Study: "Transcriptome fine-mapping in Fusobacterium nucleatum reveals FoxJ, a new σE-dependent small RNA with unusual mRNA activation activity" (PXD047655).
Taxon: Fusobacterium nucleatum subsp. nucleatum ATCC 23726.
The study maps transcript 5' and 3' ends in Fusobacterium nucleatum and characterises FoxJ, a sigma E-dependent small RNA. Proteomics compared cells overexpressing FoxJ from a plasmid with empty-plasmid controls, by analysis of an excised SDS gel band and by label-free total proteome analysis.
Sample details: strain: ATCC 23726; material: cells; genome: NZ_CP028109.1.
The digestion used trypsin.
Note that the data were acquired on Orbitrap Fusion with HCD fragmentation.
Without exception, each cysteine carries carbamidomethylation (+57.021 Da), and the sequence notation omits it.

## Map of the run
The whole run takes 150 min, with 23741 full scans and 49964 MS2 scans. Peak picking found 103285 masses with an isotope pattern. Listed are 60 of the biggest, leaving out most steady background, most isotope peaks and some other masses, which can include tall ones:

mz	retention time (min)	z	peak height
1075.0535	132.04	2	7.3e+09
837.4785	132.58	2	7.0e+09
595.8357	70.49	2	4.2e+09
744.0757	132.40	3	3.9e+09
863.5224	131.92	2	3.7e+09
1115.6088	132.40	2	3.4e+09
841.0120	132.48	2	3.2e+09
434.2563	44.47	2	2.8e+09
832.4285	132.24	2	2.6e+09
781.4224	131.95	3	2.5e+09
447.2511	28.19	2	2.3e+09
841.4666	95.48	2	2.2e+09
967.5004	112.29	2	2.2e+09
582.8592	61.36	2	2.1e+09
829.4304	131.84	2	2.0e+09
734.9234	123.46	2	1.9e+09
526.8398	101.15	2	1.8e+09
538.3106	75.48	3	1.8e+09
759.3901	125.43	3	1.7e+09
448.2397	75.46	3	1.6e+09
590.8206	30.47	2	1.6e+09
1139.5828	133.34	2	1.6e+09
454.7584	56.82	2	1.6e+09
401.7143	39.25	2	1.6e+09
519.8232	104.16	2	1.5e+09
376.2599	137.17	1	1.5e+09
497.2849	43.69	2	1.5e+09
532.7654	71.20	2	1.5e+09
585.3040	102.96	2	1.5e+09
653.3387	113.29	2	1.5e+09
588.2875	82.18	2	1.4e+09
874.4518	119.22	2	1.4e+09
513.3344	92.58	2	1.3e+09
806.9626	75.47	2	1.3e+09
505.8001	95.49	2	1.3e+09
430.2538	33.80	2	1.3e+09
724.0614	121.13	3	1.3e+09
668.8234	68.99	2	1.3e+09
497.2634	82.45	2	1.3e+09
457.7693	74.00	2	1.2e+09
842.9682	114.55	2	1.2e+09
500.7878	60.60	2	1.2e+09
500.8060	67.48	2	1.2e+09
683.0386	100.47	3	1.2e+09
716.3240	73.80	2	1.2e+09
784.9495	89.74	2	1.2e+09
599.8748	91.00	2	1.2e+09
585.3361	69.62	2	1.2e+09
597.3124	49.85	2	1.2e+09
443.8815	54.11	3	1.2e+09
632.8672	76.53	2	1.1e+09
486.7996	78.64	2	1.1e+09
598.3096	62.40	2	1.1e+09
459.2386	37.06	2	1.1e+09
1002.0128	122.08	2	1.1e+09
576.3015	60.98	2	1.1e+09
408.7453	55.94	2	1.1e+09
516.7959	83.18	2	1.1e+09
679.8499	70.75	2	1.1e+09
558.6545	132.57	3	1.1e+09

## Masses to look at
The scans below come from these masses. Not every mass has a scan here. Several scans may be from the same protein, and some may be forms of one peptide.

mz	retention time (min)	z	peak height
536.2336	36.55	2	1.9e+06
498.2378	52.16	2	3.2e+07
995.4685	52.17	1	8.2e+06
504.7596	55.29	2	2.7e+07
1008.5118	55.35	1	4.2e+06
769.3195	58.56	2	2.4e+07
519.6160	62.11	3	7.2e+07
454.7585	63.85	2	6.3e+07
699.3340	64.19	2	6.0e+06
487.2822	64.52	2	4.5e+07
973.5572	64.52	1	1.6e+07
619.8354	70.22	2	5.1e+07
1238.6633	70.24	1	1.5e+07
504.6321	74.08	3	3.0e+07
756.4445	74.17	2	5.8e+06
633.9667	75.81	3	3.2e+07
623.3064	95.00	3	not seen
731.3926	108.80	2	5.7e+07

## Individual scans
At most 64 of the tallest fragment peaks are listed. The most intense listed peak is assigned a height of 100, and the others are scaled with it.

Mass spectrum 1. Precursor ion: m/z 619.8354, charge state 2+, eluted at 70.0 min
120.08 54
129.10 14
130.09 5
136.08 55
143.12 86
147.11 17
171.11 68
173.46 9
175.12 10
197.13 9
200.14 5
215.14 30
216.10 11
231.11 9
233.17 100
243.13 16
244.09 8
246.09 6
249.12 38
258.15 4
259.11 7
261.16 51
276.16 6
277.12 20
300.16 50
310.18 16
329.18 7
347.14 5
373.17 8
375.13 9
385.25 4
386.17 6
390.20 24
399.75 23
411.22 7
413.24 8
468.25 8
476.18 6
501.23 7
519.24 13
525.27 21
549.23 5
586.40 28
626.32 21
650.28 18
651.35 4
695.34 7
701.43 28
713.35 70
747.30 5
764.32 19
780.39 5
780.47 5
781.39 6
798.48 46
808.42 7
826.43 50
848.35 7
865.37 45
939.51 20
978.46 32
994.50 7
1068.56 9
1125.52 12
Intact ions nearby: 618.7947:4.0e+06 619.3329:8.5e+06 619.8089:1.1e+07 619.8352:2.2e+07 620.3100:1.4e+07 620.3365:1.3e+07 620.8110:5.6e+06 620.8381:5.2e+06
Best hit: GIEIISTGGTYK
Est. probability: 99%
Source protein: Bifunctional purine biosynthesis protein PurH (purH, D5RA24)
Explained peaks: a2 at 143.12; y7 at 713.35; b2 at 171.11; Y immonium at 136.08; b3 at 300.16; y8 at 826.43; y5 at 525.27; y6 at 626.32; y9 at 939.51; y1 at 147.11; y2 at 310.18; y1-H2O at 129.10; int. TGG at 216.10; y10 at 1068.56; b4 at 413.24; y4 at 468.25; y8-H2O at 808.42; y3 at 411.22; y7-H2O at 695.34; y1-NH3 at 130.09; a4 at 385.25
Likely co-fragmented peptide: IFITNMENEK [z=2] - b2 at 261.16; y2 at 276.16; y3 at 390.20; y4 at 519.24; y5 at 650.28; y6 at 764.32; y7 at 865.37; y8 at 978.46; y9 at 1125.52

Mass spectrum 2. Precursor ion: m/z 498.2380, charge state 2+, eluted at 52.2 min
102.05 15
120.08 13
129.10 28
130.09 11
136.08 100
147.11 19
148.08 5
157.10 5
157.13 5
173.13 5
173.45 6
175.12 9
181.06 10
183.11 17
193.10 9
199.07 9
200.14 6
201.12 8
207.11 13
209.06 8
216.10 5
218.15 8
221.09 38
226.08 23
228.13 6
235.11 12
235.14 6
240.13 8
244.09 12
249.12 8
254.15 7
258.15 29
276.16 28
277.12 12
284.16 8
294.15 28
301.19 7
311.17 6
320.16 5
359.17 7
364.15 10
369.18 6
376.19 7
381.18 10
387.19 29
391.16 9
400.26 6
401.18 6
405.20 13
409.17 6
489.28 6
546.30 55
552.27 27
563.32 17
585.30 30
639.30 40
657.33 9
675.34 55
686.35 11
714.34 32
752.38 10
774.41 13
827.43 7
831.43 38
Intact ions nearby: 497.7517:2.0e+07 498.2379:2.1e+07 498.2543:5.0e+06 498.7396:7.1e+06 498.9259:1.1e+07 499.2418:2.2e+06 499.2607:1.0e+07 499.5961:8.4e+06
Best hit: ENLSFEEK
Est. probability: 99%
Source protein: Bifunctional purine biosynthesis protein PurH (purH, D5RA24)
Explained peaks: y5 at 639.30; y3-H2O at 387.19; y2-H2O at 258.15; y1-H2O at 129.10; y2 at 276.16; y4 at 552.27; b2-H2O at 226.08; y1 at 147.11; a1 at 102.05; F immonium at 120.08; y3 at 405.20; b2 at 244.09; y1-NH3 at 130.09; y6 at 752.38; int. SFE at 364.15; a2 at 216.10
Likely co-fragmented peptide: YGVEGLNSR [z=2] - y1 at 175.12; b2 at 221.09; b3 at 320.16; y3 at 376.19; y4 at 489.28; y5 at 546.30; y6 at 675.34; y7 at 774.41; y8 at 831.43

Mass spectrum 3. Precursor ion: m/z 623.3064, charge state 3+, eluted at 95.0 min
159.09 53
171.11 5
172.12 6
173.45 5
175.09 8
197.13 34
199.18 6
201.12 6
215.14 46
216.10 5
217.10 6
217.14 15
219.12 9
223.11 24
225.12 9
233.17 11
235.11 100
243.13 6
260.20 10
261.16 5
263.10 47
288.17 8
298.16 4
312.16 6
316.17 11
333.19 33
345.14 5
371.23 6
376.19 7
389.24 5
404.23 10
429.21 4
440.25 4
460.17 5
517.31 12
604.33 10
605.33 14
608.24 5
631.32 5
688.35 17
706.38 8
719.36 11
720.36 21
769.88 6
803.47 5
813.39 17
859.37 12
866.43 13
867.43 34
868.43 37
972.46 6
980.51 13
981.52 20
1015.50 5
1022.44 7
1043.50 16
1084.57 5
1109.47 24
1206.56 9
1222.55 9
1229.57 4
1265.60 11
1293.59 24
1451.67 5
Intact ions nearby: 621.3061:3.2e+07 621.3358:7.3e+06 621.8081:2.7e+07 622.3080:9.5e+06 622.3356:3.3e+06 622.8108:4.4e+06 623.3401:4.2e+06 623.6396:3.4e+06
Best hit: ELSYNNIRDMDLAWK
Est. probability: 99%
Source protein: Bifunctional purine biosynthesis protein PurH (purH, D5RA24)
Explained peaks: W immonium at 159.09; a2 at 215.14; y2 at 333.19; y11^2 at 688.35; y13^2 at 813.39; y4 at 517.31; y2-NH3 at 316.17; y3 at 404.23; b2-H2O at 225.12; y12^2 at 769.88; b2 at 243.13; b3-H2O at 312.16; y10^2 at 631.32

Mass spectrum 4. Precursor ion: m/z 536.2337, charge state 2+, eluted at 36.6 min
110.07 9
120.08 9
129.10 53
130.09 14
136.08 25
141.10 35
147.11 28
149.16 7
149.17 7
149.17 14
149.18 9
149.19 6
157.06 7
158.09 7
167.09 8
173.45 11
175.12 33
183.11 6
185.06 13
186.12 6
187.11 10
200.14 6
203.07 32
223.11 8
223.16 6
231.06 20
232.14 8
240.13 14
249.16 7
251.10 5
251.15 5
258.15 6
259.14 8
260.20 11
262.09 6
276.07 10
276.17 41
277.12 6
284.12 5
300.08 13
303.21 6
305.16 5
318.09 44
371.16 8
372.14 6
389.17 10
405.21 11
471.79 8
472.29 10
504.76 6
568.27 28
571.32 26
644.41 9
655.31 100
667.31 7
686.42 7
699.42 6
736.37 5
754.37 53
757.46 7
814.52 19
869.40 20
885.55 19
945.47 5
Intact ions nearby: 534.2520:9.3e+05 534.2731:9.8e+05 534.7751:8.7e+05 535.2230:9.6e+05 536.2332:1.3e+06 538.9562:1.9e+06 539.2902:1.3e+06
Best hit: SDDVSYETR
Est. probability: 99%
Source protein: Bifunctional purine biosynthesis protein PurH (purH, D5RA24) (or a close relative)
Explained peaks: y5 at 655.31; y6 at 754.37; b3 at 318.09; y2 at 276.17; y1 at 175.12; b2 at 203.07; y4 at 568.27; Y immonium at 136.08; y7 at 869.40; int. DD at 231.06; b3-H2O at 300.08; b2-H2O at 185.06; y3 at 405.21; int. VS at 187.11; int. SY-CO at 223.11; y2-NH3 at 259.14; y1-NH3 at 158.09; int. SY at 251.10; y6-H2O at 736.37

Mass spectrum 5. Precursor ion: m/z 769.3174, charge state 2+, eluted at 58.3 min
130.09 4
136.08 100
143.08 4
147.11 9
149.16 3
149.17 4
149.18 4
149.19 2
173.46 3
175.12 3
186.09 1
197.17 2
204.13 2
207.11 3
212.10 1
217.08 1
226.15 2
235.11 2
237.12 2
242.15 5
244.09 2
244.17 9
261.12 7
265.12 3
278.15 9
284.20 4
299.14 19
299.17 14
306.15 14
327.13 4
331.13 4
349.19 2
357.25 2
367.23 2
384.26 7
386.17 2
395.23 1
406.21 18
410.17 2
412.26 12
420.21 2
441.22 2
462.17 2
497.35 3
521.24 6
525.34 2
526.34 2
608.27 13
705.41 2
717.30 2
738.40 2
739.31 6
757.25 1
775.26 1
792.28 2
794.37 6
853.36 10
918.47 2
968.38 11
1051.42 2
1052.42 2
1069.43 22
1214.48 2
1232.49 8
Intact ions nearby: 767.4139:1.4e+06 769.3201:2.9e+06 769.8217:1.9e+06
Best hit: AAYYTDNMSDGAMK
Est. probability: 99%
Source protein: Bifunctional purine biosynthesis protein PurH (purH, D5RA24)
Explained peaks: Y immonium at 136.08; y10 at 1069.43; int. YY-CO at 299.14; y4 at 406.21; b3 at 306.15; y6 at 608.27; y9 at 968.38; y8 at 853.36; y2 at 278.15; y1 at 147.11; y11 at 1232.49; y2-NH3 at 261.12; y7 at 739.31; y5 at 521.24; int. TDN at 331.13; int. YY at 327.13; b2 at 143.08; y1-NH3 at 130.09; int. AY-CO at 207.11; int. YT at 265.12; y11-H2O at 1214.48; int. AY at 235.11; y3 at 349.19; y10-H2O isotope at 1052.42; y10-H2O at 1051.42; int. TDNM at 462.17; int. YT-CO at 237.12; int. DGA at 244.09; int. TD at 217.08

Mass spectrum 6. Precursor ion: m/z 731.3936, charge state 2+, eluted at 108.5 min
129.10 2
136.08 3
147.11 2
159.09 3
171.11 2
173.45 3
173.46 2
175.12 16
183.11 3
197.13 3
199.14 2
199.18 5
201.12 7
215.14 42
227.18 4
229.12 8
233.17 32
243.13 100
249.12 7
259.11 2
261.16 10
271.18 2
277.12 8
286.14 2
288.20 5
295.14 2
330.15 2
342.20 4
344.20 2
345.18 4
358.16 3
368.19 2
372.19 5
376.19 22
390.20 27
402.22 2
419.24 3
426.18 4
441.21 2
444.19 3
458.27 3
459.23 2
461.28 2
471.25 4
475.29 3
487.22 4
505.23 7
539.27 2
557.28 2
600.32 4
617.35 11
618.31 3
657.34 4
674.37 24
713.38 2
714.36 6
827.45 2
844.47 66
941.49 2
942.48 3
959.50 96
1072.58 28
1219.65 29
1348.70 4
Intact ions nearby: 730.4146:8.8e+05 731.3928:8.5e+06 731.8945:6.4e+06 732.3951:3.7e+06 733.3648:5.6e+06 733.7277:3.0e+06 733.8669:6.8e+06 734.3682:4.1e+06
Best hit: IEFIDIGGPTMLR
Est. probability: 99%
Source protein: Bifunctional purine biosynthesis protein PurH (purH, D5RA24)
Explained peaks: b2 at 243.13; y9 at 959.50; y8 at 844.47; a2 at 215.14; int. FI-CO at 233.17; y11 at 1219.65; y10 at 1072.58; b3 at 390.20; y6 at 674.37; int. FID at 376.19; y1 at 175.12; y5 at 617.35; int. FI at 261.16; int. ID at 229.12; int. EF at 277.12; int. EFID at 505.23; int. ID-CO at 201.12; int. EF-CO at 249.12; y7-NH3 at 714.36; b3-H2O at 372.19; y2 at 288.20; y12 at 1348.70; y6-NH3 at 657.34; y5-NH3 at 600.32; int. IDI at 342.20; y9-H2O^2 at 471.25; b5 at 618.31; y3 at 419.24; int. IG at 171.11; y3-NH3 at 402.22; int. EF-H2O at 259.11; y8-NH3 at 827.45; int. PTM at 330.15; y9-H2O at 941.49; y2-NH3 at 271.18; int. DIG at 286.14

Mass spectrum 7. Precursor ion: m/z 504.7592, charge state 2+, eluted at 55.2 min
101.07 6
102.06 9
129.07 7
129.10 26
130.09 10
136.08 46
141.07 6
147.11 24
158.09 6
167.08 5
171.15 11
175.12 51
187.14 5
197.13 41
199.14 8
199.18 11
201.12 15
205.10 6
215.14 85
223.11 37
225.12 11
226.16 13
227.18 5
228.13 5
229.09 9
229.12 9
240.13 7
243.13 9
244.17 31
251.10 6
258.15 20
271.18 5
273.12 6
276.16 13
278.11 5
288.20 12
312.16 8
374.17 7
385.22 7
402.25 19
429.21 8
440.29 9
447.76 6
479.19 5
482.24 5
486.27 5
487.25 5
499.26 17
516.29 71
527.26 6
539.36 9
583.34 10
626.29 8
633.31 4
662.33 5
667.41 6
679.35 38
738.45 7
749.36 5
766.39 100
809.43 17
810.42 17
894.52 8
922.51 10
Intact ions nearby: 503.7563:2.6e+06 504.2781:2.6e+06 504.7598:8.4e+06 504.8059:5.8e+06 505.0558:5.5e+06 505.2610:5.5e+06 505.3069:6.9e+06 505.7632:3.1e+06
Best hit: ELSYNNIR
Est. probability: 99%
Source protein: Bifunctional purine biosynthesis protein PurH (purH, D5RA24)
Explained peaks: y6 at 766.39; a2 at 215.14; y4 at 516.29; y1 at 175.12; Y immonium at 136.08; y5 at 679.35; int. SY-CO at 223.11; y3 at 402.25; y4-NH3 at 499.26; int. LS at 201.12; y2 at 288.20; b2-H2O at 225.12; int. NN at 229.09; a1 at 102.06; b2 at 243.13; b3-H2O at 312.16; y3-NH3 at 385.22; y1-NH3 at 158.09; int. SY at 251.10; y6-NH3 at 749.36; int. SYNN at 479.19; int. NI at 228.13; y5-NH3 at 662.33; y2-NH3 at 271.18; int. YN at 278.11
Likely co-fragmented peptide: KPTIVQAIPNRKPSEIPK [z=4] - y1 at 147.11; b2 at 226.16; y2 at 244.17; b4 at 440.29; b5 at 539.36; b6 at 667.41; b7 at 738.45

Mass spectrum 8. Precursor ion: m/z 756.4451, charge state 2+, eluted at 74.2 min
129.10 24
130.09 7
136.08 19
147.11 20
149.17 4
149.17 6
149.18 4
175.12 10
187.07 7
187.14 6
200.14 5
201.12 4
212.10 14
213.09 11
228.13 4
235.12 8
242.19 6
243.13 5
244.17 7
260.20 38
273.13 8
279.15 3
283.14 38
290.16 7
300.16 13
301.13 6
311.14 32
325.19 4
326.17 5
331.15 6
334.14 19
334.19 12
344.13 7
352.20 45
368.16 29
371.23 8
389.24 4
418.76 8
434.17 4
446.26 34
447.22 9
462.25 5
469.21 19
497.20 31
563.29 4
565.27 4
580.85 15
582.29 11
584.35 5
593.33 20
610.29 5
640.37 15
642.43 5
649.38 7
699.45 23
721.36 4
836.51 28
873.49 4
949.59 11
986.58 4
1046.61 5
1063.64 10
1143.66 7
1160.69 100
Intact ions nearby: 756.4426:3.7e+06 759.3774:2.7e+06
Best hit: TLHPNIHGGILALR
Est. probability: 99%
Source protein: Bifunctional purine biosynthesis protein PurH (purH, D5RA24)
Explained peaks: y11 at 1160.69; b3 at 352.20; y8 at 836.51; y7 at 699.45; y11^2 at 580.85; b3-H2O at 334.19; y9 at 949.59; y10 at 1063.64; y1 at 175.12; y8^2 at 418.76; y12^2 at 649.38; y11-NH3 at 1143.66; a2 at 187.14; y10-NH3 at 1046.61; int. LHPN at 462.25; y6 at 642.43; int. PNI at 325.19; int. GGI at 228.13; b5 at 563.29

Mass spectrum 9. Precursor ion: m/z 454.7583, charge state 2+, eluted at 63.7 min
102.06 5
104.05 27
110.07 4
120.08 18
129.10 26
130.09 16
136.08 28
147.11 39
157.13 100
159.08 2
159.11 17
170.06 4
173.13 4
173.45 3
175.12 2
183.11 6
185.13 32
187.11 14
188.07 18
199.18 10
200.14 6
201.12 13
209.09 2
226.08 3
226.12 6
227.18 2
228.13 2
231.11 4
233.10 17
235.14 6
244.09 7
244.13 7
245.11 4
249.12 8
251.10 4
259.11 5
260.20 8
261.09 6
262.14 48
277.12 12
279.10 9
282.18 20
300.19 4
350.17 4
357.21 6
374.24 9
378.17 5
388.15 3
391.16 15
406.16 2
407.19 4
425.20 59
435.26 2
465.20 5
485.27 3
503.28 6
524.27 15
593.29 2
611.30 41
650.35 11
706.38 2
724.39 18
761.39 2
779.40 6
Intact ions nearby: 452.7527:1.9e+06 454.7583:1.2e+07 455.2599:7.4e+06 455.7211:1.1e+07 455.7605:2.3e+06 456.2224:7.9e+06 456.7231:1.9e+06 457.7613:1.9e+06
Best hit: ALISVYDK
Est. probability: 99%
Source protein: Bifunctional purine biosynthesis protein PurH (purH, D5RA24)
Explained peaks: a2 at 157.13; y3 at 425.20; y2 at 262.14; y5 at 611.30; y1 at 147.11; b2 at 185.13; Y immonium at 136.08; y1-H2O at 129.10; int. ISV-H2O at 282.18; y6 at 724.39; int. SV-CO at 159.11; y1-NH3 at 130.09; y4 at 524.27; int. SV at 187.11; int. IS at 201.12; int. LI-CO at 199.18; int. YD at 279.10; y2-H2O at 244.13; int. IS-H2O at 183.11; int. VYD at 378.17; int. SVYD at 465.20; int. ISV at 300.19; int. YD-CO at 251.10; y2-NH3 at 245.11; y3-H2O at 407.19; int. IS-CO at 173.13; int. SVY at 350.17; y6-H2O at 706.38; int. LI at 227.18; y5-H2O at 593.29
Likely co-fragmented peptide: MEFENLK [z=2] - y2 at 260.20; b2 at 261.09; y3 at 374.24; y4 at 503.28; y5 at 650.35; y6 at 779.40

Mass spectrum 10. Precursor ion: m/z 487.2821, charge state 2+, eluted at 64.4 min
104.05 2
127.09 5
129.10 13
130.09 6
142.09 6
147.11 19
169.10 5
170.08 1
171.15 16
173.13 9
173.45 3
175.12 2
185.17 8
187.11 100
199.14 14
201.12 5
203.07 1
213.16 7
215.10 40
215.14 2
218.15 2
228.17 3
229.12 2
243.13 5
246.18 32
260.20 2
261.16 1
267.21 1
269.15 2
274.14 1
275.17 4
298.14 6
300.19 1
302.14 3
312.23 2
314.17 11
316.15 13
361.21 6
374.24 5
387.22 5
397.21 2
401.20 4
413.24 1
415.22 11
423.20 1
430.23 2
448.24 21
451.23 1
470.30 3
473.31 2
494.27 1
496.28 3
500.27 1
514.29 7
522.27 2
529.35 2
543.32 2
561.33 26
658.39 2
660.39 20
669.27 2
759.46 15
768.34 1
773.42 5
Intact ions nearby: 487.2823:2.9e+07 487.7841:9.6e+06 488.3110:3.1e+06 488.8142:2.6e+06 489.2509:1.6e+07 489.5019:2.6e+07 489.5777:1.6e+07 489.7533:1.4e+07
Best hit: DVVVISDVK
Est. probability: 99%
Source protein: Bifunctional purine biosynthesis protein PurH (purH, D5RA24)
Explained peaks: a2 at 187.11; b2 at 215.10; y2 at 246.18; y5 at 561.33; y4 at 448.24; y6 at 660.39; y1 at 147.11; int. VV-CO at 171.15; y7 at 759.46; int. VV at 199.14; y1-H2O at 129.10; int. ISD at 316.15; int. VISD at 415.22; b3 at 314.17; int. IS-CO at 173.13; int. VI-CO at 185.17; int. VI at 213.16; y3 at 361.21; y1-NH3 at 130.09; int. ISD-H2O at 298.14; int. IS at 201.12; int. SDV at 302.14; y2-H2O at 228.17; int. VVI at 312.23; y4-H2O at 430.23; y5-H2O at 543.32; int. SD at 203.07; b4 at 413.24; int. VIS at 300.19

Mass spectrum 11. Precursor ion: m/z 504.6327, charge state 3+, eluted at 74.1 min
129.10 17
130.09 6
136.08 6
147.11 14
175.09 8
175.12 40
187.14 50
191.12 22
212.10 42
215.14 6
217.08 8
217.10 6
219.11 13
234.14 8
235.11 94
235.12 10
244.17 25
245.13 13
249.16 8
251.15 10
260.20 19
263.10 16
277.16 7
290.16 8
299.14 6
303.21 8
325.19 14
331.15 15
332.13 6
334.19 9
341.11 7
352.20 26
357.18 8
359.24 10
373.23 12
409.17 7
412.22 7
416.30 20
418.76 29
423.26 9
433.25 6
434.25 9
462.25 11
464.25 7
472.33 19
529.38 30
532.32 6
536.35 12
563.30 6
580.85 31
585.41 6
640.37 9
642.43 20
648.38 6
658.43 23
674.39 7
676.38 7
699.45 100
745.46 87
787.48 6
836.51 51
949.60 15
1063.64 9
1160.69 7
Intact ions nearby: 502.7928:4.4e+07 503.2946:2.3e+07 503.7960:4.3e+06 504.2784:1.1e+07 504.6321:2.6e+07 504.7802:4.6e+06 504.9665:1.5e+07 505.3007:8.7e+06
The same neutral mass as scan 8, in a different charge state and at about the same time. Recurring here: scan 8's y6, y7, y8, y8^2, y9, y10, y11 and y11^2.
Best hit: TLHPNIHGGILALR
Est. probability: 99%
Source protein: Bifunctional purine biosynthesis protein PurH (purH, D5RA24)
Explained peaks: y7 at 699.45; y8 at 836.51; a2 at 187.14; y1 at 175.12; y11^2 at 580.85; y8^2 at 418.76; b3 at 352.20; y6 at 642.43; y4 at 472.33; y9 at 949.60; int. PNI at 325.19; int. LHPN at 462.25; y3 at 359.24; y10 at 1063.64; b3-H2O at 334.19; b6 at 676.38; y11 at 1160.69; b9^2 at 464.25; y12^3 at 433.25; b2 at 215.14; b5 at 563.30; a6 at 648.38; y5 at 585.41; y10^2 at 532.32

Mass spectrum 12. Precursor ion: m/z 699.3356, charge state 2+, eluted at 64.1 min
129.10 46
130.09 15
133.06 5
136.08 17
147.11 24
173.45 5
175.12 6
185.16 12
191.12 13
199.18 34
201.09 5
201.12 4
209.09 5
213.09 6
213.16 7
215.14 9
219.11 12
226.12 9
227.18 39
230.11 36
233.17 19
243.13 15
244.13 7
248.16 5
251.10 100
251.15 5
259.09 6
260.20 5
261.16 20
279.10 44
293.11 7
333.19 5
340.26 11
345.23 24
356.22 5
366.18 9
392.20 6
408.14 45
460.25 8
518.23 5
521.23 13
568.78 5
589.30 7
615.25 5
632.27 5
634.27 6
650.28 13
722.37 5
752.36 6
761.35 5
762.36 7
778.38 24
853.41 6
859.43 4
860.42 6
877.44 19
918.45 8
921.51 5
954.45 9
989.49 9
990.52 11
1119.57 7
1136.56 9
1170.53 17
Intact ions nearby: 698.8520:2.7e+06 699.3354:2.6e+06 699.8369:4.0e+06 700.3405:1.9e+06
Best hit: DYELVKEEMNK
Est. probability: 99%
Source protein: Bifunctional purine biosynthesis protein PurH (purH, D5RA24)
Explained peaks: a2 at 251.10; y1-H2O at 129.10; b3 at 408.14; b2 at 279.10; y1 at 147.11; y6 at 778.38; y2 at 261.16; Y immonium at 136.08; y1-NH3 at 130.09; int. EL at 243.13; y5 at 650.28; b4 at 521.23; int. LV-CO at 185.16; y8 at 990.52; int. EL-CO at 215.14; int. YE at 293.11; int. LV at 213.16; y9 at 1119.57; y2-NH3 at 244.13; y3 at 392.20; int. EE at 259.09; y7-NH3 at 860.42; y6-NH3 at 761.35; y5-H2O at 632.27; int. KEEM at 518.23; b7-H2O at 859.43

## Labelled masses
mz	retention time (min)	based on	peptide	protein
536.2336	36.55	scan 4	SDDVSYETR	purH (or a close relative)
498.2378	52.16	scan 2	ENLSFEEK	purH
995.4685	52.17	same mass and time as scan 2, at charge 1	ENLSFEEK	purH
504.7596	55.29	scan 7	ELSYNNIR	purH
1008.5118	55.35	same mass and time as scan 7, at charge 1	ELSYNNIR	purH
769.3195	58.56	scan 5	AAYYTDNMSDGAMK	purH
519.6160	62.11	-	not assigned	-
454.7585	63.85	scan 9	ALISVYDK	purH
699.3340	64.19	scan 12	DYELVKEEMNK	purH
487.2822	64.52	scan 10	DVVVISDVK	purH
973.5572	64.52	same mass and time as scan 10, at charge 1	DVVVISDVK	purH
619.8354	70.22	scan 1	GIEIISTGGTYK	purH
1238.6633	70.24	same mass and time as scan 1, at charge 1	GIEIISTGGTYK	purH
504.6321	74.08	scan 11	TLHPNIHGGILALR	purH
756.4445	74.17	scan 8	TLHPNIHGGILALR	purH
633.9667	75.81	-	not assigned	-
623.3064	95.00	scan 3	ELSYNNIRDMDLAWK	purH
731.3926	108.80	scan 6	IEFIDIGGPTMLR	purH

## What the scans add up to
- Scans 1, 2, 3, 4, 5, 6, 7, 8, 9, 10, 11 and 12: 11 peptides of Bifunctional purine biosynthesis protein PurH (purH, D5RA24). These scans cover residues 5-12, 26-37, 65-78, 111-131, 139-167, 218-231 and 240-254 of its 504 residues. 1 of the peptides could also come from a close relative.